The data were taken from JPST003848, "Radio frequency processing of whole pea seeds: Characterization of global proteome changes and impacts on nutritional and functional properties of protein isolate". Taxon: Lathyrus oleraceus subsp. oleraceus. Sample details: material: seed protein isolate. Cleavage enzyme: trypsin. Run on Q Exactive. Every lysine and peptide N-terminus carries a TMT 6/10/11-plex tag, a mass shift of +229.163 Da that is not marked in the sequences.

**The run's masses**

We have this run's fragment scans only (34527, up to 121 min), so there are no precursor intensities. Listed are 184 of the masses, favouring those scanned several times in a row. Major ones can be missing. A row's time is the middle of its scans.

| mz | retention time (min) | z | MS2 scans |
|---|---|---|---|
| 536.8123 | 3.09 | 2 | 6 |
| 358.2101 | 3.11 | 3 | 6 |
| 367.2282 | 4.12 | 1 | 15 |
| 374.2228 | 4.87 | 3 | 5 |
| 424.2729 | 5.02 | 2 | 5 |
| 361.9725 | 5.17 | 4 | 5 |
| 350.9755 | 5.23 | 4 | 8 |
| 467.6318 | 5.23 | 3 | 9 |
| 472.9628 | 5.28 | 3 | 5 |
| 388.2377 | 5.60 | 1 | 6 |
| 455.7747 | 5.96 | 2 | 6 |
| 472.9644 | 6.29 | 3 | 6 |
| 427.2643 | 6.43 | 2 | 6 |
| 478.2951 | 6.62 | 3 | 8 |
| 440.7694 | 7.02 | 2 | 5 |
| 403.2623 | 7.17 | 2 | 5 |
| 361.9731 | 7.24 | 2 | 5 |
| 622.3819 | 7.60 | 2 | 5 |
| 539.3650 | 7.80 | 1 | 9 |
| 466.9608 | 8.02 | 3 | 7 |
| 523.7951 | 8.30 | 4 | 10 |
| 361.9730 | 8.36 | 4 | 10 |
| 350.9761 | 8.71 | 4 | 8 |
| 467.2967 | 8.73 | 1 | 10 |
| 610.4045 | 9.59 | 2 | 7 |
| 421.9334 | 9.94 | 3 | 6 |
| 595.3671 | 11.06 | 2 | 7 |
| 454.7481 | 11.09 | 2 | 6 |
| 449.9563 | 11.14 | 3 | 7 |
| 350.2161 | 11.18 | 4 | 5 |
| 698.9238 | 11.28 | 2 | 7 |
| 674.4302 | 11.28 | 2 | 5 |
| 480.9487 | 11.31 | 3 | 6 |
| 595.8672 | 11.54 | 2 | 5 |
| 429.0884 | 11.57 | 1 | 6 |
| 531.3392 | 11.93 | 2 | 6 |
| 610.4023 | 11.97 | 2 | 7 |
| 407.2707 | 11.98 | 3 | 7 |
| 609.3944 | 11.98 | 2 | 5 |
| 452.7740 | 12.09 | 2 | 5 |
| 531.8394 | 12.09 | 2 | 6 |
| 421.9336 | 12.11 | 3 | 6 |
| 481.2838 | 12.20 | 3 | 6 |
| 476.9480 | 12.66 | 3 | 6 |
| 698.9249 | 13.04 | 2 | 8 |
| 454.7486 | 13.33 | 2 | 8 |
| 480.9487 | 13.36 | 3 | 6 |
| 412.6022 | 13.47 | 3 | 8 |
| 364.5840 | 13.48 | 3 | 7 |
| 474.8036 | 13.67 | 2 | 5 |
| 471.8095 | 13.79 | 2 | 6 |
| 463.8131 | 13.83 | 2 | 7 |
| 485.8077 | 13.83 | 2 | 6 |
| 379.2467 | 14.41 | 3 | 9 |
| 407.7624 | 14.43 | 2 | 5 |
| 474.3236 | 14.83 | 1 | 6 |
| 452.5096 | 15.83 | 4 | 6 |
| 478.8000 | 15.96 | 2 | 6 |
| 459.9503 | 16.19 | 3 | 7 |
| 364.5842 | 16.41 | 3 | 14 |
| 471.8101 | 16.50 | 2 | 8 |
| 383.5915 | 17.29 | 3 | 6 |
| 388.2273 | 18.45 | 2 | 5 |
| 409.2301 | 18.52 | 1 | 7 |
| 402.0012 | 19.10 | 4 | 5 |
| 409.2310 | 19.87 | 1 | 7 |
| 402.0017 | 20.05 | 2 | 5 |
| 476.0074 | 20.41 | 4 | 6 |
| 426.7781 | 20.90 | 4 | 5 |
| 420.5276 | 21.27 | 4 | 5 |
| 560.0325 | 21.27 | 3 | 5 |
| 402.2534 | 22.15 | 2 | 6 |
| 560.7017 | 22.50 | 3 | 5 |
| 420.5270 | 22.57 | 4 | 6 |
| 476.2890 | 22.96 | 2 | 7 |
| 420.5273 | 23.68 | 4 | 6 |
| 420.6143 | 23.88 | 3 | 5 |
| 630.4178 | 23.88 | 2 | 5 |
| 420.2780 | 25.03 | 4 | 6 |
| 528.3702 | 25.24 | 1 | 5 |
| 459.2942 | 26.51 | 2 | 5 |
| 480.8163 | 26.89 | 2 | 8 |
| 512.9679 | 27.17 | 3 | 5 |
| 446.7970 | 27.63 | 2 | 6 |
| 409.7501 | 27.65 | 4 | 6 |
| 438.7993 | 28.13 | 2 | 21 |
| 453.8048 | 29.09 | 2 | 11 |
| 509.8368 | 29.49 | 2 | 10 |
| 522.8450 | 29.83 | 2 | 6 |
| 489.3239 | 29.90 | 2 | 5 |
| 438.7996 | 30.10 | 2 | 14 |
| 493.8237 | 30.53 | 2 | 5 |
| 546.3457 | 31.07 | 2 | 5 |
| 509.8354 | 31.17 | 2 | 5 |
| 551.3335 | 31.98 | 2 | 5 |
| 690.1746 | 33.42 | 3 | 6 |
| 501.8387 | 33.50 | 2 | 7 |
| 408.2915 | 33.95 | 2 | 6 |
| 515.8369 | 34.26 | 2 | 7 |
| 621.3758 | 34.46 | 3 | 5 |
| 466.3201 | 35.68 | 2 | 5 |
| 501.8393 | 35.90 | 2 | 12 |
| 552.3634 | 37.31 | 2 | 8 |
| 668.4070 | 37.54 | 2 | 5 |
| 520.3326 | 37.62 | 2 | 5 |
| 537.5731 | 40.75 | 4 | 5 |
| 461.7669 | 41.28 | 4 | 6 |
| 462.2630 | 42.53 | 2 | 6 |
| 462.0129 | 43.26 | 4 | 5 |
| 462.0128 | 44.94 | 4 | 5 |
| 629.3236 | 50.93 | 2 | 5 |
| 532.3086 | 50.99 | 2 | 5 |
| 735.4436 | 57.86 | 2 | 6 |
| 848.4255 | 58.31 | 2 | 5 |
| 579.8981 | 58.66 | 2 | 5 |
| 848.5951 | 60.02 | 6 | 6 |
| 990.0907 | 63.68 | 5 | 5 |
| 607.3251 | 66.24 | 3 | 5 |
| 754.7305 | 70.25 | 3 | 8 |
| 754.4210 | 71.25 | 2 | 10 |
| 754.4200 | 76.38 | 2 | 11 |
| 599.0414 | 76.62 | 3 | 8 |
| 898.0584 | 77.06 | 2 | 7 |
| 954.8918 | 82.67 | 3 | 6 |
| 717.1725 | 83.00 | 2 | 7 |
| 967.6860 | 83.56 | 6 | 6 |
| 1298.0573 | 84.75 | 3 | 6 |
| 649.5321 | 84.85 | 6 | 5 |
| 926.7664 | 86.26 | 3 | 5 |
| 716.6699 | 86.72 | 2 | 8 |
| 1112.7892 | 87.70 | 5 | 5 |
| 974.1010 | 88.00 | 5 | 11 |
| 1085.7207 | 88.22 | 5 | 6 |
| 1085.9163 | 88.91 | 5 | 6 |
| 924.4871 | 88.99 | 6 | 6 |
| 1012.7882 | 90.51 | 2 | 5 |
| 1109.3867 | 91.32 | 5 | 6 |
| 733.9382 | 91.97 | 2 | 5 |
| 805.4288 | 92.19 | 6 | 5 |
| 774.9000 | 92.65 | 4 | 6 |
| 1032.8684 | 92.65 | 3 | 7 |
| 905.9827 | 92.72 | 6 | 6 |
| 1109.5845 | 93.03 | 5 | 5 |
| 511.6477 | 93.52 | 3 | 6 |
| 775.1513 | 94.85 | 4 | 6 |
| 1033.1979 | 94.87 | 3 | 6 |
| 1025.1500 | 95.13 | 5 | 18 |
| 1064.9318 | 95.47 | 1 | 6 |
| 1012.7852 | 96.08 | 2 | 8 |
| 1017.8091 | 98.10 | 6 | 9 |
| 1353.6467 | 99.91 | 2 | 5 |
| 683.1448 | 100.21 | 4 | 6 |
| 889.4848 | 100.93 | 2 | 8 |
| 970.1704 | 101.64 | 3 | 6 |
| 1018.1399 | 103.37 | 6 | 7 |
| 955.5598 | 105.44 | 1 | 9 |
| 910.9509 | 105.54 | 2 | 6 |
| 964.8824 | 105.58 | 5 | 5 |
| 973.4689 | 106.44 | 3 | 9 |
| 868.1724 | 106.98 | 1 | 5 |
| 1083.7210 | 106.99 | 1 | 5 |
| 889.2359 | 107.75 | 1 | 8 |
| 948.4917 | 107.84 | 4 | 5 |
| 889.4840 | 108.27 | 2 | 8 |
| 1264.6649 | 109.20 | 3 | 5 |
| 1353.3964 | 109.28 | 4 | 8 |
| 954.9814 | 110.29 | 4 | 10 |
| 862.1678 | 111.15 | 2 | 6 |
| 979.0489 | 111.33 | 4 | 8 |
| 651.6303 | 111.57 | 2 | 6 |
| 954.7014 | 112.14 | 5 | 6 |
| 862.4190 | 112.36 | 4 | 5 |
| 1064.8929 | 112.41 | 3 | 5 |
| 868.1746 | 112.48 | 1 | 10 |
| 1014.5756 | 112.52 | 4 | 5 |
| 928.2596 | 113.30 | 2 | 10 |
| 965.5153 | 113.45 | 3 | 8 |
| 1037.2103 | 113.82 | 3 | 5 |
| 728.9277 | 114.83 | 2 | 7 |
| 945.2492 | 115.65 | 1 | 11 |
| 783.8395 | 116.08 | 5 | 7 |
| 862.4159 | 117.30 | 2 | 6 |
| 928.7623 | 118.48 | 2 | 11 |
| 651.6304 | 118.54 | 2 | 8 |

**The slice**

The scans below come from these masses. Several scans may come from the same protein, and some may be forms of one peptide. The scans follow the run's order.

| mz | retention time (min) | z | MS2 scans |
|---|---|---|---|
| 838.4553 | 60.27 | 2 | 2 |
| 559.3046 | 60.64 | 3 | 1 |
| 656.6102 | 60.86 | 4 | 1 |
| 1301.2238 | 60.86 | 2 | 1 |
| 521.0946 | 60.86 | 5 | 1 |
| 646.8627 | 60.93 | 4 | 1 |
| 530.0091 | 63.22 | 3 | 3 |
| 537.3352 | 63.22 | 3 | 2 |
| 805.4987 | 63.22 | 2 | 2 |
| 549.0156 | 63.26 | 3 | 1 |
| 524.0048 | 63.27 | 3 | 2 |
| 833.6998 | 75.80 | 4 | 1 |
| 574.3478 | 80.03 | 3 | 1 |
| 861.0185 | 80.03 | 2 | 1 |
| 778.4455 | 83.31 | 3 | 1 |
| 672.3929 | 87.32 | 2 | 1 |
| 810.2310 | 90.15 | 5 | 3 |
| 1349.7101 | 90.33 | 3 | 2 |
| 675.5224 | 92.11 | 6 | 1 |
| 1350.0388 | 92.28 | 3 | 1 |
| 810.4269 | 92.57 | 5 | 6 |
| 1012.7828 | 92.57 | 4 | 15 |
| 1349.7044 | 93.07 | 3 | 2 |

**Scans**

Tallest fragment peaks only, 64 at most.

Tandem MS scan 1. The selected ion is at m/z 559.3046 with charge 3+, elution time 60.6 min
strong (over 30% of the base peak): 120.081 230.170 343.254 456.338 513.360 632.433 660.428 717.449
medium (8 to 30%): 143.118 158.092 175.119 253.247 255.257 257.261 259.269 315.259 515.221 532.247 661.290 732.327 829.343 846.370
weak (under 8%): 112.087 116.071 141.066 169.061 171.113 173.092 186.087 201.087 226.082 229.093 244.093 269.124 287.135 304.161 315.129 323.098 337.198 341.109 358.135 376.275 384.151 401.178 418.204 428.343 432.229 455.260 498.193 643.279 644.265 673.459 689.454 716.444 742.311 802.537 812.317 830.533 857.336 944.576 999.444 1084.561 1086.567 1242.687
First choice: LLGFGINAENNER - 0.50; alternatively LIGFGINAENNER - 0.50
Leucine and isoleucine cannot be told apart here.
From: Vicilin 47k (vc-2, D3VNE2)
Explained peaks under the best match:
| m/z | ion |
|---|---|
| 112.087 | immonium R-17 |
| 120.081 | immonium F |
| 143.118 | LG-28 internal |
| 158.092 | y1-17 |
| 171.113 | LG internal |
| 173.092 | AE-28 internal |
| 175.119 | y1 |
| 186.087 | NA internal |
| 201.087 | AE internal |
| 226.082 | EN-18 internal |
| 229.093 | NN internal |
| 230.170 | cleaved tag |
| 244.093 | EN internal |
| 287.135 | y2-17 |
| 304.161 | y2 |
| 315.129 | NAE internal |
| 315.259 | a1 |
| 343.254 | b1 |
| 358.135 | ENN internal |
| 401.178 | y3-17 |
| 418.204 | y3 |
| 428.343 | a2 |
| 456.338 | b2 |
| 513.360 | b3 |
| 515.221 | y4-17 |
| 532.247 | y4 |
| 632.433 | a4 |
| 643.279 | y5-18 |
| 644.265 | y5-17 |
| 660.428 | b4 |
| 661.290 | y5 |
| 689.454 | a5 |
| 717.449 | b5 |
| 732.327 | y6 |
| 802.537 | a6 |
| 829.343 | y7-17 |
| 830.533 | b6 |
| 846.370 | y7 |
| 944.576 | b7 |
| 999.444 | y9-17 |

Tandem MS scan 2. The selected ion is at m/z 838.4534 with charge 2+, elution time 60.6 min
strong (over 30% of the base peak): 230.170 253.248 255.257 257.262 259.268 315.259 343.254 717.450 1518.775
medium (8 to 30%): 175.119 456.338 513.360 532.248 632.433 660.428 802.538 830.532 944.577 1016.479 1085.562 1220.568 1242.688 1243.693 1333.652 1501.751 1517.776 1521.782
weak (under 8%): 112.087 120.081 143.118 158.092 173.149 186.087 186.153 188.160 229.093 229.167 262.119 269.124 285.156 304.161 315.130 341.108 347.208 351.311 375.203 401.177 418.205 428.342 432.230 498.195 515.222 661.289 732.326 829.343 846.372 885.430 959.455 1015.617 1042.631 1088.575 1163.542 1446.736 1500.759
First choice: LLGFGINAENNER - 0.50; alternatively LIGFGINAENNER - 0.50
Leucine and isoleucine cannot be told apart here.
From: Vicilin 47k (vc-2, D3VNE2)
Explained peaks under the best match:
| m/z | ion |
|---|---|
| 112.087 | immonium R-17 |
| 120.081 | immonium F |
| 158.092 | y1-17 |
| 175.119 | y1 |
| 230.170 | cleaved tag |
| 262.119 | GFG internal |
| 285.156 | GIN internal |
| 304.161 | y2 |
| 315.130 | NAE internal |
| 315.259 | a1 |
| 343.254 | b1 |
| 375.203 | LGFG internal |
| 401.177 | y3-17 |
| 418.205 | y3 |
| 428.342 | a2 |
| 456.338 | b2 |
| 513.360 | b3 |
| 515.222 | y4-17 |
| 532.248 | y4 |
| 632.433 | a4 |
| 660.428 | b4 |
| 661.289 | y5 |
| 717.450 | b5 |
| 732.326 | y6 |
| 802.538 | a6 |
| 829.343 | y7-17 |
| 830.532 | b6 |
| 846.372 | y7 |
| 944.577 | b7 |
| 959.455 | y8 |
| 1015.617 | b8 |
| 1016.479 | y9 |
| 1163.542 | y10 |
| 1220.568 | y11 |
| 1333.652 | y12 |

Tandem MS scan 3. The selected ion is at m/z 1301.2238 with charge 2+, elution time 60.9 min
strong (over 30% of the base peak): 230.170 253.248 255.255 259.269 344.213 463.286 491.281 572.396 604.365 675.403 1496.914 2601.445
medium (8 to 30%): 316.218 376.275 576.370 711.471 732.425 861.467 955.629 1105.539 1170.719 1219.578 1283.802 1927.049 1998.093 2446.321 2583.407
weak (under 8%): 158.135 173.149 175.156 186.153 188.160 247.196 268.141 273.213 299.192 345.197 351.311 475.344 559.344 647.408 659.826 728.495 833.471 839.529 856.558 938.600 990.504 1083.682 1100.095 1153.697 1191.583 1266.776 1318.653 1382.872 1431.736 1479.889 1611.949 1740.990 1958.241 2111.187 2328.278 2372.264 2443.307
First choice: NFLAGEEDNVISQVQRPVK - 0.99
From: Vicilin 47k (vc-2, D3VNE2)
Explained peaks:
| m/z | ion |
|---|---|
| 230.170 | cleaved tag |
| 316.218 | a1 |
| 344.213 | b1 |
| 376.275 | y1 |
| 463.286 | a2 |
| 475.344 | y2 |
| 491.281 | b2 |
| 572.396 | y3 |
| 576.370 | a3 |
| 604.365 | b3 |
| 647.408 | a4 |
| 675.403 | b4 |
| 711.471 | y4-17 |
| 728.495 | y4 |
| 732.425 | b5 |
| 833.471 | a6 |
| 839.529 | y5-17 |
| 856.558 | y5 |
| 861.467 | b6 |
| 938.600 | y6-17 |
| 955.629 | y6 |
| 990.504 | b7 |
| 1083.682 | y7 |
| 1105.539 | b8 |
| 1153.697 | y8-17 |
| 1170.719 | y8 |
| 1191.583 | a9 |
| 1219.578 | b9 |
| 1266.776 | y9-17 |
| 1283.802 | y9 |
| 1318.653 | b10 |
| 1382.872 | y10 |
| 1431.736 | b11 |
| 1479.889 | y11-17 |
| 1496.914 | y11 |
| 1611.949 | y12 |
| 1740.990 | y13 |
| 1927.049 | y15 |
| 1998.093 | y16 |
| 2111.187 | y17 |
| 2601.445 | prec |

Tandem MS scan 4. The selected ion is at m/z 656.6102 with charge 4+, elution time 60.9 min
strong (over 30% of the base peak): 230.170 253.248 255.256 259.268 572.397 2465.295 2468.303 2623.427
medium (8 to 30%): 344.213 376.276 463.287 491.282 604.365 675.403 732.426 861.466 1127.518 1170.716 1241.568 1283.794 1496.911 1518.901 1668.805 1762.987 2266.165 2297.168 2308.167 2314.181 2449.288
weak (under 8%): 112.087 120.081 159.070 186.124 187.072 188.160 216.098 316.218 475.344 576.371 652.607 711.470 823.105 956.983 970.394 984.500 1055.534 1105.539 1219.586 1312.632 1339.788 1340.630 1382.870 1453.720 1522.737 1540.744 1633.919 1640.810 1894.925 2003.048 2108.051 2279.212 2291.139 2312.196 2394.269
Relative to scan 3, the neutral mass is about 21.98 Da heavier. Recurring here: scan 3's b6, y1, y2, y3, y8, y9, y10 and y11. Moved by the same mass: that scan's b8 to 1127.518, b9 to 1241.568, b10 to 1340.630, b11 to 1453.720, y12 to 1633.919.
First choice: NFLAGEEDNVISQVQRPVK + a sodium ion in place of a proton (+21.982 Da) (site open) - 0.90
From: Vicilin 47k (vc-2, D3VNE2)
Explained peaks:
| m/z | ion |
|---|---|
| 112.087 | immonium R-17 |
| 120.081 | immonium F |
| 230.170 | cleaved tag |
| 316.218 | a1 |
| 344.213 | b1 |
| 376.276 | y1 |
| 463.287 | a2 |
| 475.344 | y2 |
| 491.282 | b2 |
| 572.397 | y3 |
| 576.371 | a3 |
| 604.365 | b3 |
| 675.403 | b4 |
| 711.470 | y4-17 |
| 732.426 | b5 |
| 861.466 | b6 |
| 1127.518 | b8 |
| 1170.716 | y8 |
| 1241.568 | b9 |
| 1283.794 | y9 |
| 1312.632 | a10 |
| 1340.630 | b10 |
| 1382.870 | y10 |
| 1453.720 | b11 |
| 1496.911 | y11 |
| 1522.737 | b12-18 |
| 1540.744 | b12 |
| 1633.919 | y12 |
| 1640.810 | a13 |
| 1668.805 | b13 |
| 2003.048 | y16-17 |
| 2623.427 | prec |

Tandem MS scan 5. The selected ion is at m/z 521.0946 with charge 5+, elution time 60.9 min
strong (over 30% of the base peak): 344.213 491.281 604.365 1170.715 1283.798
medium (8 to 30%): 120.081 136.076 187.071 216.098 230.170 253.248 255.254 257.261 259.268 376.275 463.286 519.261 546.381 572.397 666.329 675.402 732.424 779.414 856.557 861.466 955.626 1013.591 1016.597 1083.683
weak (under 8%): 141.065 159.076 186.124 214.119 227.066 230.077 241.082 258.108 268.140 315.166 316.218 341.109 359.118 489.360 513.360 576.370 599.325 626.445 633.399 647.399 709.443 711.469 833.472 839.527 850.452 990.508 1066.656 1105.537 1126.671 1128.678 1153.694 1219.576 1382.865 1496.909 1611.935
Same neutral mass as scan 3, in a different charge state and at about the same time. Shared peaks include that scan's y5, y6, y7, y8, y9, y10, y11 and y12.
First choice: NFLAGEEDNVISQVQRPVK - 0.99
From: Vicilin 47k (vc-2, D3VNE2)
Explained peaks:
| m/z | ion |
|---|---|
| 120.081 | immonium F |
| 159.076 | GE-28 internal |
| 186.124 | NV-28 internal |
| 187.071 | GE internal |
| 214.119 | NV internal |
| 216.098 | SQ internal |
| 230.077 | DN internal |
| 230.170 | cleaved tag |
| 258.108 | AGE internal |
| 315.166 | SQV internal |
| 316.218 | a1 |
| 341.109 | EDN-18 internal |
| 344.213 | b1 |
| 359.118 | EDN internal |
| 376.275 | y1 |
| 463.286 | a2 |
| 491.281 | b2 |
| 572.397 | y3 |
| 576.370 | a3 |
| 604.365 | b3 |
| 633.399 | y9-18^2 |
| 675.402 | b4 |
| 711.469 | y4-17 |
| 732.424 | b5 |
| 833.472 | a6 |
| 839.527 | y5-17 |
| 856.557 | y5 |
| 861.466 | b6 |
| 955.626 | y6 |
| 990.508 | b7 |
| 1066.656 | y7-17 |
| 1083.683 | y7 |
| 1105.537 | b8 |
| 1153.694 | y8-17 |
| 1170.715 | y8 |
| 1219.576 | b9 |
| 1283.798 | y9 |
| 1382.865 | y10 |
| 1496.909 | y11 |
| 1611.935 | y12 |
Likely interfering peptide: SSDFLAYGIK [z=3] - y2 489.360, b3 519.261, y3 546.381, b4 666.329, y4 709.443, b5 779.414, b6 850.452

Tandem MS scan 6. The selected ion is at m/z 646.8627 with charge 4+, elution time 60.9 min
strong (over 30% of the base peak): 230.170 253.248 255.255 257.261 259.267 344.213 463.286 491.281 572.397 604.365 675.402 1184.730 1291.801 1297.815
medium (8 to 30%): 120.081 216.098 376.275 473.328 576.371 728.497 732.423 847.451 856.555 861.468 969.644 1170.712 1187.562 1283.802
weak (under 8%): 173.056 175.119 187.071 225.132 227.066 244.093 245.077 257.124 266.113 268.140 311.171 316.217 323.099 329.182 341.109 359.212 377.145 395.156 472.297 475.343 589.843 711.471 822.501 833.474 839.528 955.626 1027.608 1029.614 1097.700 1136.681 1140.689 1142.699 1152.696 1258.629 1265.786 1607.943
First choice: NFLAGEEDNVISQVE[Dehydrated]RPVK - 0.80; alternatively another sequence or form - 0.20
From: Vicilin 47k (vc-2, D3VNE2) (or a close relative), if the peptide is right
Explained peaks:
| m/z | ion |
|---|---|
| 120.081 | immonium F |
| 230.170 | cleaved tag |
| 311.171 | ISQ-18 internal |
| 316.217 | a1 |
| 329.182 | ISQ internal |
| 344.213 | b1 |
| 376.275 | y1 |
| 463.286 | a2 |
| 475.343 | y2 |
| 491.281 | b2 |
| 572.397 | y3 |
| 576.371 | a3 |
| 604.365 | b3 |
| 675.402 | b4 |
| 711.471 | y4-17 |
| 728.497 | y4 |
| 732.423 | b5 |
| 822.501 | y5-17 |
| 833.474 | a6 |
| 839.528 | y5 |
| 861.468 | b6 |

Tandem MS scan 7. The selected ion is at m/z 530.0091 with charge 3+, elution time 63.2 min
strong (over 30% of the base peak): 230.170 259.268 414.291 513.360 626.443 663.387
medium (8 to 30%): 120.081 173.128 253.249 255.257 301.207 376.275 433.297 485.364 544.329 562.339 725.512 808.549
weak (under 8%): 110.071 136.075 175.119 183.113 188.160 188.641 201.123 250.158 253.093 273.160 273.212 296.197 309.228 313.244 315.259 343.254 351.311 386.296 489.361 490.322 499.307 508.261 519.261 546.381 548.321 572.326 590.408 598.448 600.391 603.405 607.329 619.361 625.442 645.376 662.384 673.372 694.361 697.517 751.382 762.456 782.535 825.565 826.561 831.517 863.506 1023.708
First choice: AIVIVTVTEGK - 0.99
From: Vicilin 47k (vc-2, D3VNE2)
Explained peaks:
| m/z | ion |
|---|---|
| 173.128 | VT-28 internal |
| 183.113 | VT-18 internal |
| 188.641 | y1^2 |
| 201.123 | VT internal |
| 230.170 | cleaved tag |
| 273.160 | y3-17^2 |
| 273.212 | a1 |
| 301.207 | b1 |
| 376.275 | y1 |
| 386.296 | a2 |
| 414.291 | b2 |
| 433.297 | y2 |
| 485.364 | a3 |
| 513.360 | b3 |
| 544.329 | y3-18 |
| 562.339 | y3 |
| 598.448 | a4 |
| 626.443 | b4 |
| 645.376 | y4-18 |
| 663.387 | y4 |
| 697.517 | a5 |
| 725.512 | b5 |
| 762.456 | y5 |
| 808.549 | b6-18 |
| 826.561 | b6 |
| 863.506 | y6 |
Likely interfering peptide: YDVSGFPTLK [z=3] - y2 489.361, b2 508.261, y3 590.408, b3 607.329, b4 694.361, b5 751.382

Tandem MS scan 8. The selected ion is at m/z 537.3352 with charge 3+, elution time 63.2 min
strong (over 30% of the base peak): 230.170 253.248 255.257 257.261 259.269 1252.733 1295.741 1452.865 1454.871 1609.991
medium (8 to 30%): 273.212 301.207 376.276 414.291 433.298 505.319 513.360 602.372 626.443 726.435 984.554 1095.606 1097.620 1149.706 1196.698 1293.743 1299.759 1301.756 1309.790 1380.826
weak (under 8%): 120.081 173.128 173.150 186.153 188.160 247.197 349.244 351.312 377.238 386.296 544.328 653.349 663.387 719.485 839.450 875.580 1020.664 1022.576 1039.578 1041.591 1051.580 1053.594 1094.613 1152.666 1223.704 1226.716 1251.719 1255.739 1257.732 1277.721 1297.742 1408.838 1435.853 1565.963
First choice: AIVIVTVTEGK + a sodium ion in place of a proton (+21.982 Da) (site open) - 0.40; alternatively another sequence or form - 0.60
From: Vicilin 47k (vc-2, D3VNE2), if the peptide is right
Explained peaks:
| m/z | ion |
|---|---|
| 230.170 | cleaved tag |
| 273.212 | a1 |
| 301.207 | b1 |
| 376.276 | y1 |
| 386.296 | a2 |
| 414.291 | b2 |
| 433.298 | y2 |
| 513.360 | b3 |
| 626.443 | b4 |
| 984.554 | y7 |
| 1196.698 | y9 |
| 1309.790 | y10 |
| 1609.991 | prec |

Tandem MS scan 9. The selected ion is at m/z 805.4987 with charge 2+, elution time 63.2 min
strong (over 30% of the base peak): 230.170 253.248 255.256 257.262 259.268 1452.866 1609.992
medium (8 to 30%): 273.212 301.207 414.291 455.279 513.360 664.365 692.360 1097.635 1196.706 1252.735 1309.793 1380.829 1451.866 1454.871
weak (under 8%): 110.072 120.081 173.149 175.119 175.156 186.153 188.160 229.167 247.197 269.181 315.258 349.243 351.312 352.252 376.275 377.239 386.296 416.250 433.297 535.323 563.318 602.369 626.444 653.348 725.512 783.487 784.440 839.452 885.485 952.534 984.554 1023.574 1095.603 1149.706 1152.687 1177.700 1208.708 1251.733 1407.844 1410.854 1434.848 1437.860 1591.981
Relative to scan 7, the neutral mass is about 21.98 Da heavier. Recurring here: that scan's b1, b2, b3, b4, b5, y1 and y2. Shifted by that mass: that scan's y5 to 784.440, y6 to 885.485.
First choice: AIVIVTVTEGK plus a sodium ion in place of a proton (+21.982 Da), site not determined - 0.90
From: Vicilin 47k (vc-2, D3VNE2)
Explained peaks:
| m/z | ion |
|---|---|
| 230.170 | cleaved tag |
| 273.212 | a1 |
| 301.207 | b1 |
| 376.275 | y1 |
| 386.296 | a2 |
| 414.291 | b2 |
| 433.297 | y2 |
| 513.360 | b3 |
| 626.444 | b4 |
| 725.512 | b5 |
| 784.440 | y5 |
| 885.485 | y6 |
| 984.554 | y7 |
| 1097.635 | y8 |
| 1149.706 | a9 |
| 1177.700 | b9 |
| 1196.706 | y9 |
| 1309.793 | y10 |
| 1609.992 | prec |

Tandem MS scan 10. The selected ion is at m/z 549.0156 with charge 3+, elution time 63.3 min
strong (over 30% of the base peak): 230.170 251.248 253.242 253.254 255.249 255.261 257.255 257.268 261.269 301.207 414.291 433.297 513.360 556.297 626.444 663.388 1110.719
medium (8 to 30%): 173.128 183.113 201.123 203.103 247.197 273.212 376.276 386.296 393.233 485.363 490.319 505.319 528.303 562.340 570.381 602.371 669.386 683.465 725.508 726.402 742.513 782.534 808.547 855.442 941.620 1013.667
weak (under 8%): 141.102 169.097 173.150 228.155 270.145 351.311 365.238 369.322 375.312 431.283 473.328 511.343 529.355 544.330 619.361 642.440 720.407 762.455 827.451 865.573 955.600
Relative to scan 7, this peptide measures about 57.02 Da heavier. The peaks in common include that scan's b1, b2, b3, b4 and b5. Shifted by that mass: scan 7's y1 to 433.297 (y2 here), y2 to 490.319 (y3 here), y3 to 619.361 (y4 here), y4 to 720.407 (y5 here).
First choice: AIVIVTVTEGKG - 0.99
From: Vicilin 47k (vc-2, D3VNE2)
Explained peaks:
| m/z | ion |
|---|---|
| 230.170 | cleaved tag |
| 273.212 | a1 |
| 301.207 | b1 |
| 386.296 | a2 |
| 414.291 | b2 |
| 433.297 | y2 |
| 485.363 | a3 |
| 490.319 | y3 |
| 513.360 | b3 |
| 544.330 | EGK internal |
| 619.361 | y4 |
| 626.444 | b4 |
| 720.407 | y5 |
| 725.508 | b5 |
| 808.547 | b6-18 |

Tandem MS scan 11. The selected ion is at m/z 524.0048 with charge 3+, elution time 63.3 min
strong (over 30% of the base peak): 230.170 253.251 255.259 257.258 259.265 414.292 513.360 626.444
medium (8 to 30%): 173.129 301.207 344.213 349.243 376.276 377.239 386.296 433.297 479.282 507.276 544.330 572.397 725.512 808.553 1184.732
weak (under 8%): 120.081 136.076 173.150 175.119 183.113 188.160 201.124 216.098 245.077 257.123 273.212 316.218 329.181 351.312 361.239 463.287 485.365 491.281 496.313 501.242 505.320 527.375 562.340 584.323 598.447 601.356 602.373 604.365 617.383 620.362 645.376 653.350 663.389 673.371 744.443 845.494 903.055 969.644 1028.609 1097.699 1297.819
First choice: unknown

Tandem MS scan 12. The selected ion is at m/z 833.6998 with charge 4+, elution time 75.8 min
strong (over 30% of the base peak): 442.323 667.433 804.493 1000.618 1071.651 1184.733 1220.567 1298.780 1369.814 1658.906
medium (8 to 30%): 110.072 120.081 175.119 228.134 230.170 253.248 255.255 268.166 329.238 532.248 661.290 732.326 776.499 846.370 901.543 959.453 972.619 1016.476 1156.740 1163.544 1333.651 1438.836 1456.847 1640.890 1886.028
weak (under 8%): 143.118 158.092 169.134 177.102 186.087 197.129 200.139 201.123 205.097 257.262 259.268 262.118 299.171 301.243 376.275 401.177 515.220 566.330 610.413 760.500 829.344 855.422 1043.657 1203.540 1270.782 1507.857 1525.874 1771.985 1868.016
First choice: VIPAGHPVAINASSDLNLIGFGINAENNER - 0.99
From: Vicilin 47k (vc-2, D3VNE2)
Explained peaks:
| m/z | ion |
|---|---|
| 110.072 | immonium H |
| 120.081 | immonium F |
| 158.092 | y1-17 |
| 169.134 | PV-28 internal |
| 175.119 | y1 |
| 177.102 | GF-28 internal |
| 186.087 | NA internal |
| 197.129 | PV internal |
| 200.139 | IN-28 internal |
| 205.097 | GF internal |
| 228.134 | IN internal |
| 230.170 | cleaved tag |
| 262.118 | GFG internal |
| 268.166 | PVA internal |
| 299.171 | AIN internal |
| 301.243 | a1 |
| 329.238 | b1 |
| 401.177 | y3-17 |
| 442.323 | b2 |
| 515.220 | y4-17 |
| 532.248 | y4 |
| 566.330 | PVAINA internal |
| 610.413 | b4 |
| 661.290 | y5 |
| 667.433 | b5 |
| 732.326 | y6 |
| 776.499 | a6 |
| 804.493 | b6 |
| 829.344 | y7-17 |
| 846.370 | y7 |
| 901.543 | b7 |
| 959.453 | y8 |
| 972.619 | a8 |
| 1000.618 | b8 |
| 1016.476 | y9 |
| 1043.657 | a9 |
| 1071.651 | b9 |
| 1156.740 | a10 |
| 1163.544 | y10 |
| 1184.733 | b10 |
| 1203.540 | y11-17 |
| 1220.567 | y11 |
| 1270.782 | a11 |
| 1298.780 | b11 |
| 1333.651 | y12 |
| 1369.814 | b12 |
| 1438.836 | b13-18 |
| 1456.847 | b13 |
| 1525.874 | b14-18 |
| 1640.890 | b15-18 |
| 1658.906 | b15 |
| 1771.985 | b16 |
| 1868.016 | b17-18 |
| 1886.028 | b17 |

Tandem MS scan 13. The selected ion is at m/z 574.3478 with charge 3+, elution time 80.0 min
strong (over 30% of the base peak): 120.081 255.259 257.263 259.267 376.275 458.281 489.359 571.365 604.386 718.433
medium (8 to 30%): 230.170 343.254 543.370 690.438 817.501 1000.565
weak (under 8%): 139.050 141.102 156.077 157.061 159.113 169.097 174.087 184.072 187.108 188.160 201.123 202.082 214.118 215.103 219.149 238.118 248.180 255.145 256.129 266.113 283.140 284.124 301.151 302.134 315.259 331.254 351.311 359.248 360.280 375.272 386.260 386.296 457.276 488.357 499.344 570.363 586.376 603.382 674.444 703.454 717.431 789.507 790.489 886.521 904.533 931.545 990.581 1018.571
First choice: LDLFVNSVDLK - 0.50; alternatively LDIFVNSVDIK - 0.50
Leucine and isoleucine cannot be told apart here.
From: Vicilin 47k (vc-2, D3VNE2)
Explained peaks under the best match:
| m/z | ion |
|---|---|
| 120.081 | immonium F |
| 159.113 | SV-28 internal |
| 169.097 | SV-18 internal |
| 174.087 | NS-28 internal |
| 184.072 | NS-18 internal |
| 187.108 | SV internal |
| 202.082 | NS internal |
| 214.118 | VN internal |
| 215.103 | VD internal |
| 230.170 | cleaved tag |
| 283.140 | VNS-18 internal |
| 284.124 | SVD-18 internal |
| 301.151 | VNS internal |
| 302.134 | SVD internal |
| 315.259 | a1 |
| 343.254 | b1 |
| 359.248 | y1-17 |
| 376.275 | y1 |
| 458.281 | b2 |
| 489.359 | y2 |
| 543.370 | a3 |
| 571.365 | b3 |
| 586.376 | y3-18 |
| 604.386 | y3 |
| 690.438 | a4 |
| 703.454 | y4 |
| 718.433 | b4 |
| 789.507 | a5 |
| 790.489 | y5 |
| 817.501 | b5 |
| 886.521 | y6-18 |
| 904.533 | y6 |
| 931.545 | b6 |
| 990.581 | a7 |
| 1000.565 | b7-18 |
| 1018.571 | b7 |

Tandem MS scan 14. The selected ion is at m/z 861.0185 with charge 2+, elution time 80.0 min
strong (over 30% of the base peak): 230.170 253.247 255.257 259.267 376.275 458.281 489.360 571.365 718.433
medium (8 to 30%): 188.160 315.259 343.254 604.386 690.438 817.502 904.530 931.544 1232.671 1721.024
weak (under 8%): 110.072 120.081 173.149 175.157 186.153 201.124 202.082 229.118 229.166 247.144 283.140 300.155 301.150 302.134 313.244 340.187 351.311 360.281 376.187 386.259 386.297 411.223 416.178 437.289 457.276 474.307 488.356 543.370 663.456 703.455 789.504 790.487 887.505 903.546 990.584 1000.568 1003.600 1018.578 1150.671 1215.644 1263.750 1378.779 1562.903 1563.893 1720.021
First choice: LDLFVNSVDLK - 0.50; alternatively LDIFVNSVDIK - 0.50
Leucine and isoleucine cannot be told apart here.
From: Vicilin 47k (vc-2, D3VNE2)
Explained peaks under the best match:
| m/z | ion |
|---|---|
| 120.081 | immonium F |
| 201.124 | DL-28 internal |
| 202.082 | NS internal |
| 229.118 | DL internal |
| 230.170 | cleaved tag |
| 247.144 | FV internal |
| 283.140 | VNS-18 internal |
| 301.150 | VNS internal |
| 302.134 | SVD internal |
| 315.259 | a1 |
| 343.254 | b1 |
| 376.187 | DLF internal |
| 376.275 | y1 |
| 416.178 | NSVD internal |
| 458.281 | b2 |
| 489.360 | y2 |
| 543.370 | a3 |
| 571.365 | b3 |
| 604.386 | y3 |
| 690.438 | a4 |
| 703.455 | y4 |
| 718.433 | b4 |
| 789.504 | a5 |
| 790.487 | y5 |
| 817.502 | b5 |
| 887.505 | y6-17 |
| 903.546 | a6 |
| 904.530 | y6 |
| 931.544 | b6 |
| 990.584 | a7 |
| 1000.568 | b7-18 |
| 1003.600 | y7 |
| 1018.578 | b7 |
| 1150.671 | y8 |
| 1215.644 | b9-17 |
| 1232.671 | b9 |
| 1263.750 | y9 |
| 1378.779 | y10 |
| 1721.024 | prec |

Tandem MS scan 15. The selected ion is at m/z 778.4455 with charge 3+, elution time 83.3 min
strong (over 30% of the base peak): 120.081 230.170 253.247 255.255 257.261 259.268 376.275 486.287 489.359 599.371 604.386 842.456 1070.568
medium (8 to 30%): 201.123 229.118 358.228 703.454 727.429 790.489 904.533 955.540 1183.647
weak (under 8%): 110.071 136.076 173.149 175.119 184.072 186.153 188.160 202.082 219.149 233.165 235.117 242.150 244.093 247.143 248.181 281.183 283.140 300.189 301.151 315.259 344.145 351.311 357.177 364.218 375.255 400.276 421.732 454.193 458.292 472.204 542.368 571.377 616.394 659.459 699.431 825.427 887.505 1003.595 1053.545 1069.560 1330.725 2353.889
First choice: QQLQDLDLFVNSVDLK - 0.50; alternatively QQLQDLDIFVNSVDIK - 0.50
Leucine and isoleucine cannot be told apart here.
From: Vicilin 47k (vc-2, D3VNE2)
Explained peaks under the best match:
| m/z | ion |
|---|---|
| 120.081 | immonium F |
| 184.072 | NS-18 internal |
| 201.123 | DL-28 internal |
| 202.082 | NS internal |
| 219.149 | FV-28 internal |
| 229.118 | DL internal |
| 230.170 | cleaved tag |
| 242.150 | QL internal |
| 244.093 | QD internal |
| 247.143 | FV internal |
| 283.140 | VNS-18 internal |
| 301.151 | VNS internal |
| 344.145 | DLD internal |
| 357.177 | LQD internal |
| 358.228 | b1 |
| 376.275 | y1 |
| 458.292 | a2 |
| 472.204 | QDLD internal |
| 486.287 | b2 |
| 489.359 | y2 |
| 571.377 | a3 |
| 599.371 | b3 |
| 604.386 | y3 |
| 699.431 | a4 |
| 703.454 | y4 |
| 727.429 | b4 |
| 790.489 | y5 |
| 825.427 | b5-17 |
| 842.456 | b5 |
| 887.505 | y6-17 |
| 904.533 | y6 |
| 955.540 | b6 |
| 1003.595 | y7 |
| 1053.545 | b7-17 |
| 1070.568 | b7 |
| 1183.647 | b8 |
| 1330.725 | b9 |

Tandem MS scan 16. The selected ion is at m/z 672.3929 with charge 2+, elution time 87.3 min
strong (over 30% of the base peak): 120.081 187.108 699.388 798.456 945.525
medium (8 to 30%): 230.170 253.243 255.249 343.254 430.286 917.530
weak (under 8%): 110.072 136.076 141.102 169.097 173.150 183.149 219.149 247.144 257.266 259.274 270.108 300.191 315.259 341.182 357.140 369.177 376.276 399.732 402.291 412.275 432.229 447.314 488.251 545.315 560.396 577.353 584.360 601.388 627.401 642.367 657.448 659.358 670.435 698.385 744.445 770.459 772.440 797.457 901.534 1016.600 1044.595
First choice: LSPGDVFVIPA - 0.99
From: Vicilin 47k (vc-2, D3VNE2)
Explained peaks:
| m/z | ion |
|---|---|
| 120.081 | immonium F |
| 169.097 | y2-18 |
| 187.108 | y2 |
| 219.149 | VF-28 internal |
| 230.170 | cleaved tag |
| 247.144 | VF internal |
| 270.108 | PGD internal |
| 300.191 | y3 |
| 315.259 | a1 |
| 343.254 | b1 |
| 357.140 | SPGD internal |
| 369.177 | PGDV internal |
| 402.291 | a2 |
| 412.275 | b2-18 |
| 430.286 | b2 |
| 584.360 | b4 |
| 699.388 | b5 |
| 770.459 | a6 |
| 798.456 | b6 |
| 917.530 | a7 |
| 945.525 | b7 |
| 1016.600 | a8 |
| 1044.595 | b8 |

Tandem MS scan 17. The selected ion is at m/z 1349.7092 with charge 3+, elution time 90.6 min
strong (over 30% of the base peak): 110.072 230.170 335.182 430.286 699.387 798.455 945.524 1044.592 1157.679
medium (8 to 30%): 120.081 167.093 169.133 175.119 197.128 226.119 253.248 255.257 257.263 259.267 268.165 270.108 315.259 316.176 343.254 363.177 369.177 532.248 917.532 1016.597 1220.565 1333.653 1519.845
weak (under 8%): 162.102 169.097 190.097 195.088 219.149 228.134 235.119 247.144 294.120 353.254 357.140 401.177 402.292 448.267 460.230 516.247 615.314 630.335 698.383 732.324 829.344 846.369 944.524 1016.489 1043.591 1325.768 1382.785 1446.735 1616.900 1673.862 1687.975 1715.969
Against scan 12, this peptide measures about 715.34 Da heavier. Recurring here: that scan's y1, y4, y6, y7, y11 and y12. Moved by the same mass: scan 12's b1 to 1044.592 (b8 here), b2 to 1157.679 (b9 here), b4 to 1325.768 (b11 here), b5 to 1382.785 (b12 here), b6 to 1519.845 (b13 here).
First choice: LSPGDVFVIPAGHPVAINASSDLNLIGFGINAENNER - 0.99
From: Vicilin 47k (vc-2, D3VNE2)
Explained peaks:
| m/z | ion |
|---|---|
| 110.072 | immonium H |
| 120.081 | immonium F |
| 167.093 | GH-28 internal |
| 169.097 | PA internal |
| 169.133 | PV-28 internal |
| 175.119 | y1 |
| 195.088 | GH internal |
| 197.128 | PV internal |
| 219.149 | VF-28 internal |
| 226.119 | PAG internal |
| 228.134 | IN internal |
| 230.170 | cleaved tag |
| 235.119 | HP internal |
| 247.144 | VF internal |
| 268.165 | PVA internal |
| 270.108 | PGD internal |
| 315.259 | a1 |
| 343.254 | b1 |
| 357.140 | SPGD internal |
| 363.177 | PAGH internal |
| 369.177 | PGDV internal |
| 401.177 | y3-17 |
| 402.292 | a2 |
| 430.286 | b2 |
| 460.230 | PAGHP internal |
| 516.247 | PGDVF internal |
| 532.248 | y4 |
| 615.314 | PGDVFV internal |
| 699.387 | b5 |
| 732.324 | y6 |
| 798.455 | b6 |
| 829.344 | y7-17 |
| 846.369 | y7 |
| 917.532 | a7 |
| 945.524 | b7 |
| 1016.597 | a8 |
| 1044.592 | b8 |
| 1157.679 | b9 |
| 1220.565 | y11 |
| 1325.768 | b11 |
| 1333.653 | y12 |
| 1382.785 | b12 |
| 1446.735 | y13 |
| 1519.845 | b13 |
| 1616.900 | b14 |
| 1673.862 | y15 |
| 1687.975 | a15 |
| 1715.969 | b15 |

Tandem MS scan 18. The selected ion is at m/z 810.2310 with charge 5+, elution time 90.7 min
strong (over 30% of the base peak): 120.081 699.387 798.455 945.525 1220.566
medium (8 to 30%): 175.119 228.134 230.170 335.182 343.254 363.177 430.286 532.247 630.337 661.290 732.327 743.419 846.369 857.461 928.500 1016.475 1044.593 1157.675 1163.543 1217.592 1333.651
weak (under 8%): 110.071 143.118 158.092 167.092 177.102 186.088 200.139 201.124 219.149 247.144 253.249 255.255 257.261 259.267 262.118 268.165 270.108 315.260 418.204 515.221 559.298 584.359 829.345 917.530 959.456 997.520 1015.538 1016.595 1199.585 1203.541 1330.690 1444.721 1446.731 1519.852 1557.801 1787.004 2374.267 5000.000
Same neutral mass as scan 17, in a different charge state and at about the same time. The peaks in common include that scan's b13, y1, y4, y6, y7, y11, y12 and y13.
First choice: LSPGDVFVIPAGHPVAINASSDLNLIGFGINAENNER - 0.99
From: Vicilin 47k (vc-2, D3VNE2)
Explained peaks:
| m/z | ion |
|---|---|
| 110.071 | immonium H |
| 120.081 | immonium F |
| 158.092 | y1-17 |
| 175.119 | y1 |
| 186.088 | NA internal |
| 200.139 | IN-28 internal |
| 219.149 | VF-28 internal |
| 228.134 | IN internal |
| 230.170 | cleaved tag |
| 247.144 | VF internal |
| 262.118 | GFG internal |
| 268.165 | PVA internal |
| 270.108 | PGD internal |
| 315.260 | a1 |
| 343.254 | b1 |
| 363.177 | PAGH internal |
| 418.204 | y3 |
| 430.286 | b2 |
| 515.221 | y4-17 |
| 532.247 | y4 |
| 559.298 | PAGHPV internal |
| 584.359 | b4 |
| 661.290 | y5 |
| 699.387 | b5 |
| 732.327 | y6 |
| 798.455 | b6 |
| 829.345 | y7-17 |
| 846.369 | y7 |
| 917.530 | a7 |
| 945.525 | b7 |
| 959.456 | y8 |
| 1016.475 | y9 |
| 1016.595 | a8 |
| 1044.593 | b8 |
| 1157.675 | b9 |
| 1163.543 | y10 |
| 1203.541 | y11-17 |
| 1220.566 | y11 |
| 1333.651 | y12 |
| 1446.731 | y13 |
| 1519.852 | b13 |
| 1787.004 | b16 |
| 2374.267 | b22 |

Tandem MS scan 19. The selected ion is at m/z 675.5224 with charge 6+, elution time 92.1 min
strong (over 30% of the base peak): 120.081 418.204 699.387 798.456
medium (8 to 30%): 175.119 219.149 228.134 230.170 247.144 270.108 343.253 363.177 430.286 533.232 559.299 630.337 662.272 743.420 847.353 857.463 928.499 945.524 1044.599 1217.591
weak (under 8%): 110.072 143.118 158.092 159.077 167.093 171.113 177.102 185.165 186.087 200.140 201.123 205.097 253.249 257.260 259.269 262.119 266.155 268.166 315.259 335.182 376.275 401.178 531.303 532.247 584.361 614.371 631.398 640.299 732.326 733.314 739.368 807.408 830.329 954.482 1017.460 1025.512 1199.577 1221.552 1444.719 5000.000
Relative to scan 18, the neutral mass is about 0.97 Da heavier. Shared peaks include that scan's b2, b4, b5, b6, b7, b8, y1 and y3. Shifted by that mass: that scan's y4 to 533.232, y5 to 662.272, y6 to 733.314, y7 to 847.353, y9 to 1017.460.
First choice: LSPGDVFVIPAGHPVAINASSDLNLIGFGINAEN[Deamidated]NER - 0.90
From: Vicilin 47k (vc-2, D3VNE2)
Explained peaks:
| m/z | ion |
|---|---|
| 110.072 | immonium H |
| 120.081 | immonium F |
| 143.118 | VA-28 internal |
| 158.092 | y1-17 |
| 159.077 | AS internal |
| 171.113 | VA internal |
| 175.119 | y1 |
| 177.102 | GF-28 internal |
| 186.087 | NA internal |
| 200.140 | IN-28 internal |
| 205.097 | GF internal |
| 219.149 | VF-28 internal |
| 228.134 | IN internal |
| 230.170 | cleaved tag |
| 247.144 | VF internal |
| 262.119 | GFG internal |
| 268.166 | PVA internal |
| 270.108 | PGD internal |
| 315.259 | a1 |
| 343.253 | b1 |
| 363.177 | PAGH internal |
| 401.178 | y3-17 |
| 418.204 | y3 |
| 430.286 | b2 |
| 533.232 | y4 |
| 559.299 | PAGHPV internal |
| 584.361 | b4 |
| 662.272 | y5 |
| 699.387 | b5 |
| 733.314 | y6 |
| 798.456 | b6 |
| 830.329 | y7-17 |
| 847.353 | y7 |
| 945.524 | b7 |
| 1017.460 | y9 |
| 1044.599 | b8 |
| 1221.552 | y11 |

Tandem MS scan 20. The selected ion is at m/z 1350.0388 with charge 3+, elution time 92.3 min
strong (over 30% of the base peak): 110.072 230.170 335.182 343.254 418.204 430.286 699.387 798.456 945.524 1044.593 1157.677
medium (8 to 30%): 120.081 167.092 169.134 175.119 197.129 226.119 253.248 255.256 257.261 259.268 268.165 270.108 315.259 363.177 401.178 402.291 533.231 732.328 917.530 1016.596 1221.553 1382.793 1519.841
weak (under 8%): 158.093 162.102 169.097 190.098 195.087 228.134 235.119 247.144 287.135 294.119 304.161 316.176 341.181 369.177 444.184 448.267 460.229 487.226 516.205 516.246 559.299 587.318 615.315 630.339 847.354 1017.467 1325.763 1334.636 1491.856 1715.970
Same neutral mass as scan 19, at another charge and at about the same time. Recurring here: scan 19's b7, b8, y1, y3, y4, y7, y9 and y11.
First choice: LSPGDVFVIPAGHPVAINASSDLNLIGFGINAEN[Deamidated]NER - 0.98
From: Vicilin 47k (vc-2, D3VNE2)
Explained peaks:
| m/z | ion |
|---|---|
| 110.072 | immonium H |
| 120.081 | immonium F |
| 158.093 | y1-17 |
| 167.092 | GH-28 internal |
| 169.097 | PA internal |
| 169.134 | PV-28 internal |
| 175.119 | y1 |
| 195.087 | GH internal |
| 197.129 | PV internal |
| 226.119 | PAG internal |
| 228.134 | IN internal |
| 230.170 | cleaved tag |
| 235.119 | HP internal |
| 247.144 | VF internal |
| 268.165 | PVA internal |
| 270.108 | PGD internal |
| 287.135 | y2-17 |
| 304.161 | y2 |
| 315.259 | a1 |
| 343.254 | b1 |
| 363.177 | PAGH internal |
| 369.177 | PGDV internal |
| 401.178 | y3-17 |
| 402.291 | a2 |
| 418.204 | y3 |
| 430.286 | b2 |
| 460.229 | PAGHP internal |
| 516.205 | y4-17 |
| 516.246 | PGDVF internal |
| 533.231 | y4 |
| 559.299 | PAGHPV internal |
| 615.315 | PGDVFV internal |
| 699.387 | b5 |
| 798.456 | b6 |
| 847.354 | y7 |
| 917.530 | a7 |
| 945.524 | b7 |
| 1016.596 | a8 |
| 1017.467 | y9 |
| 1044.593 | b8 |
| 1157.677 | b9 |
| 1221.553 | y11 |
| 1325.763 | b11 |
| 1334.636 | y12 |
| 1382.793 | b12 |
| 1491.856 | a13 |
| 1519.841 | b13 |
| 1715.970 | b15 |

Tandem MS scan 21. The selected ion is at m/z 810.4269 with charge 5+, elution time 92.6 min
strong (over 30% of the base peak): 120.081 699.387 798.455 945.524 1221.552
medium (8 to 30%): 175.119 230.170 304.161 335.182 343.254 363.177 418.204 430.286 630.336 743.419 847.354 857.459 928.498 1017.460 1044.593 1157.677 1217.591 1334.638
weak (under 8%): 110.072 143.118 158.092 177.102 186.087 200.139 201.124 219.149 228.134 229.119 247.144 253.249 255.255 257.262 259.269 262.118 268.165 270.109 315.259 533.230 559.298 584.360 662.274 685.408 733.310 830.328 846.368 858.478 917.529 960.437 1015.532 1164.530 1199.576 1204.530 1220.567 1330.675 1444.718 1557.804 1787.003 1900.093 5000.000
Same neutral mass as scan 20, in a different charge state and at about the same time. Recurring here: scan 20's y1, y2, y3, y4, y7, y9, y11 and y12.
First choice: LSPGDVFVIPAGHPVAINASSDLNLIGFGINAEN[Deamidated]NER - 0.90; alternatively LSPGDVFVIPAGHPVAINASSDLNLIGFGINAENN[Deamidated]ER - 0.05
The doubt is over which residue is modified.
From: Vicilin 47k (vc-2, D3VNE2)
Explained peaks under the best match:
| m/z | ion |
|---|---|
| 110.072 | immonium H |
| 120.081 | immonium F |
| 158.092 | y1-17 |
| 175.119 | y1 |
| 186.087 | NA internal |
| 200.139 | IN-28 internal |
| 201.124 | DL-28 internal |
| 219.149 | VF-28 internal |
| 228.134 | IN internal |
| 229.119 | DL internal |
| 230.170 | cleaved tag |
| 247.144 | VF internal |
| 262.118 | GFG internal |
| 268.165 | PVA internal |
| 270.109 | PGD internal |
| 304.161 | y2 |
| 315.259 | a1 |
| 343.254 | b1 |
| 363.177 | PAGH internal |
| 418.204 | y3 |
| 430.286 | b2 |
| 533.230 | y4 |
| 559.298 | PAGHPV internal |
| 584.360 | b4 |
| 662.274 | y5 |
| 699.387 | b5 |
| 733.310 | y6 |
| 798.455 | b6 |
| 830.328 | y7-17 |
| 847.354 | y7 |
| 917.529 | a7 |
| 945.524 | b7 |
| 960.437 | y8 |
| 1017.460 | y9 |
| 1044.593 | b8 |
| 1157.677 | b9 |
| 1164.530 | y10 |
| 1204.530 | y11-17 |
| 1221.552 | y11 |
| 1334.638 | y12 |
| 1787.003 | b16 |
| 1900.093 | b17 |

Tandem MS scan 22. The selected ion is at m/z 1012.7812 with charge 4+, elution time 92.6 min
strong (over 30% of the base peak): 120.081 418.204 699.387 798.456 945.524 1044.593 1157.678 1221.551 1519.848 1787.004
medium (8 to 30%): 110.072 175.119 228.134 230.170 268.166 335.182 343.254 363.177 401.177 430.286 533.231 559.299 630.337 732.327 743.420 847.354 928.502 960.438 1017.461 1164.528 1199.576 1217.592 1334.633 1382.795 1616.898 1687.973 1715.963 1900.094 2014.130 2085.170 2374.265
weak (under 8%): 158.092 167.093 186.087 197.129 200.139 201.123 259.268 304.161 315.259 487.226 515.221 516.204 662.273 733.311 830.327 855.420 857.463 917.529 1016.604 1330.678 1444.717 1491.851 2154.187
The same neutral mass as scan 20, at another charge and at about the same time. Shared peaks include that scan's y1, y2, y3, y4, y7, y9, y11 and y12.
First choice: LSPGDVFVIPAGHPVAINASSDLNLIGFGINAEN[Deamidated]NER - 0.98
From: Vicilin 47k (vc-2, D3VNE2)
Explained peaks:
| m/z | ion |
|---|---|
| 110.072 | immonium H |
| 120.081 | immonium F |
| 158.092 | y1-17 |
| 175.119 | y1 |
| 186.087 | NA internal |
| 197.129 | PV internal |
| 200.139 | IN-28 internal |
| 228.134 | IN internal |
| 230.170 | cleaved tag |
| 268.166 | PVA internal |
| 304.161 | y2 |
| 315.259 | a1 |
| 343.254 | b1 |
| 363.177 | PAGH internal |
| 401.177 | y3-17 |
| 418.204 | y3 |
| 430.286 | b2 |
| 515.221 | y4-18 |
| 516.204 | y4-17 |
| 533.231 | y4 |
| 559.299 | PAGHPV internal |
| 662.273 | y5 |
| 699.387 | b5 |
| 733.311 | y6 |
| 798.456 | b6 |
| 830.327 | y7-17 |
| 847.354 | y7 |
| 917.529 | a7 |
| 945.524 | b7 |
| 960.438 | y8 |
| 1016.604 | a8 |
| 1017.461 | y9 |
| 1044.593 | b8 |
| 1157.678 | b9 |
| 1164.528 | y10 |
| 1221.551 | y11 |
| 1334.633 | y12 |
| 1382.795 | b12 |
| 1491.851 | a13 |
| 1519.848 | b13 |
| 1616.898 | b14 |
| 1687.973 | a15 |
| 1715.963 | b15 |
| 1787.004 | b16 |
| 1900.094 | b17 |
| 2014.130 | b18 |
| 2085.170 | b19 |
| 2154.187 | b20-18 |
| 2374.265 | b22 |

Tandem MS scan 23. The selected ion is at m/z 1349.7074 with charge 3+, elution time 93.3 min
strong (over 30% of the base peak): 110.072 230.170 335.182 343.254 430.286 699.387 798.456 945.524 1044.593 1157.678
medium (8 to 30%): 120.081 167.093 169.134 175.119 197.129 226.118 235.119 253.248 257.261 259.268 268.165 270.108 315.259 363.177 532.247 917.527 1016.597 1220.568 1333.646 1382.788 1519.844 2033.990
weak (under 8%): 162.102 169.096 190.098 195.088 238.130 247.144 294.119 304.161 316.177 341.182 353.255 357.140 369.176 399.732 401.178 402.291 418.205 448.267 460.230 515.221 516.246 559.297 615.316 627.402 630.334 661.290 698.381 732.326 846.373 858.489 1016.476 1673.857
Same precursor as scan 17, but 3 min later. The peaks in common include that scan's b13, y1, y4, y6, y7, y11, y12 and y15.
First choice: LSPGDVFVIPAGHPVAINASSDLNLIGFGINAENNER - 0.99
From: Vicilin 47k (vc-2, D3VNE2)
Explained peaks:
| m/z | ion |
|---|---|
| 110.072 | immonium H |
| 120.081 | immonium F |
| 167.093 | GH-28 internal |
| 169.096 | PA internal |
| 169.134 | PV-28 internal |
| 175.119 | y1 |
| 195.088 | GH internal |
| 197.129 | PV internal |
| 226.118 | PAG internal |
| 230.170 | cleaved tag |
| 235.119 | HP internal |
| 247.144 | VF internal |
| 268.165 | PVA internal |
| 270.108 | PGD internal |
| 304.161 | y2 |
| 315.259 | a1 |
| 343.254 | b1 |
| 357.140 | SPGD internal |
| 363.177 | PAGH internal |
| 369.176 | PGDV internal |
| 401.178 | y3-17 |
| 402.291 | a2 |
| 418.205 | y3 |
| 430.286 | b2 |
| 460.230 | PAGHP internal |
| 515.221 | y4-17 |
| 516.246 | PGDVF internal |
| 532.247 | y4 |
| 559.297 | PAGHPV internal |
| 615.316 | PGDVFV internal |
| 661.290 | y5 |
| 699.387 | b5 |
| 732.326 | y6 |
| 798.456 | b6 |
| 846.373 | y7 |
| 858.489 | b15^2 |
| 917.527 | a7 |
| 945.524 | b7 |
| 1016.476 | y9 |
| 1016.597 | a8 |
| 1044.593 | b8 |
| 1157.678 | b9 |
| 1220.568 | y11 |
| 1333.646 | y12 |
| 1382.788 | b12 |
| 1519.844 | b13 |
| 1673.857 | y15 |
| 2033.990 | y19 |

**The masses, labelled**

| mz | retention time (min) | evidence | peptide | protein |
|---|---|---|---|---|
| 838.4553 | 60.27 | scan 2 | LLGFGINAENNER (I or L uncertain) | vc-2 |
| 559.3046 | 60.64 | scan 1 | LLGFGINAENNER (I or L uncertain) | vc-2 |
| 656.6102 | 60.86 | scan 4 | NFLAGEEDNVISQVQRPVK + a sodium ion in place of a proton (+21.982 Da) (site open) | vc-2 |
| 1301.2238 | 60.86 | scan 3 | NFLAGEEDNVISQVQRPVK | vc-2 |
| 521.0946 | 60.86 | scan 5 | NFLAGEEDNVISQVQRPVK | vc-2 |
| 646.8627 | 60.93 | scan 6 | NFLAGEEDNVISQVE[Dehydrated]RPVK (uncertain) | vc-2 (or a close relative), if the peptide is right |
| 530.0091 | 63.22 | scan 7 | AIVIVTVTEGK | vc-2 |
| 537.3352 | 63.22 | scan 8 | AIVIVTVTEGK with a sodium ion in place of a proton (+21.982 Da) (unlocalised) (only a guess) | vc-2, if the peptide is right |
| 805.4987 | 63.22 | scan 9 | AIVIVTVTEGK with a sodium ion in place of a proton (+21.982 Da) (unlocalised) | vc-2 |
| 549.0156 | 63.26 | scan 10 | AIVIVTVTEGKG | vc-2 |
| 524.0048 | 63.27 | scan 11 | no label | - |
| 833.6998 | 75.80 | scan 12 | VIPAGHPVAINASSDLNLIGFGINAENNER | vc-2 |
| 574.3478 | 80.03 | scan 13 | LDLFVNSVDLK (I or L uncertain) | vc-2 |
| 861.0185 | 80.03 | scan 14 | LDLFVNSVDLK (I or L uncertain) | vc-2 |
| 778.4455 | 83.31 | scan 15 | QQLQDLDLFVNSVDLK (I or L uncertain) | vc-2 |
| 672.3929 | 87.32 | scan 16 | LSPGDVFVIPA | vc-2 |
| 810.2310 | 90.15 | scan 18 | LSPGDVFVIPAGHPVAINASSDLNLIGFGINAENNER | vc-2 |
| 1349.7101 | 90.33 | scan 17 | LSPGDVFVIPAGHPVAINASSDLNLIGFGINAENNER | vc-2 |
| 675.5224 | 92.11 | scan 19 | LSPGDVFVIPAGHPVAINASSDLNLIGFGINAEN[Deamidated]NER | vc-2 |
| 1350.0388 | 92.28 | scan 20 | LSPGDVFVIPAGHPVAINASSDLNLIGFGINAEN[Deamidated]NER | vc-2 |
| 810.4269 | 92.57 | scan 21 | LSPGDVFVIPAGHPVAINASSDLNLIGFGINAEN[Deamidated]NER (site uncertain) | vc-2 |
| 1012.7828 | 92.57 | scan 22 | LSPGDVFVIPAGHPVAINASSDLNLIGFGINAEN[Deamidated]NER | vc-2 |
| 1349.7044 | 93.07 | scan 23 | LSPGDVFVIPAGHPVAINASSDLNLIGFGINAENNER | vc-2 |

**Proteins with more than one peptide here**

- Scans 1, 2, 3, 4, 5, 7, 9, 10, 12, 13, 14, 15, 16, 17, 18, 19, 20, 21, 22 and 23: 9 peptides of Vicilin 47k (vc-2, D3VNE2). These scans cover residues 275-290, 303-314 and 351-406 of its 438 residues. Scans 6 and 8 may belong here too.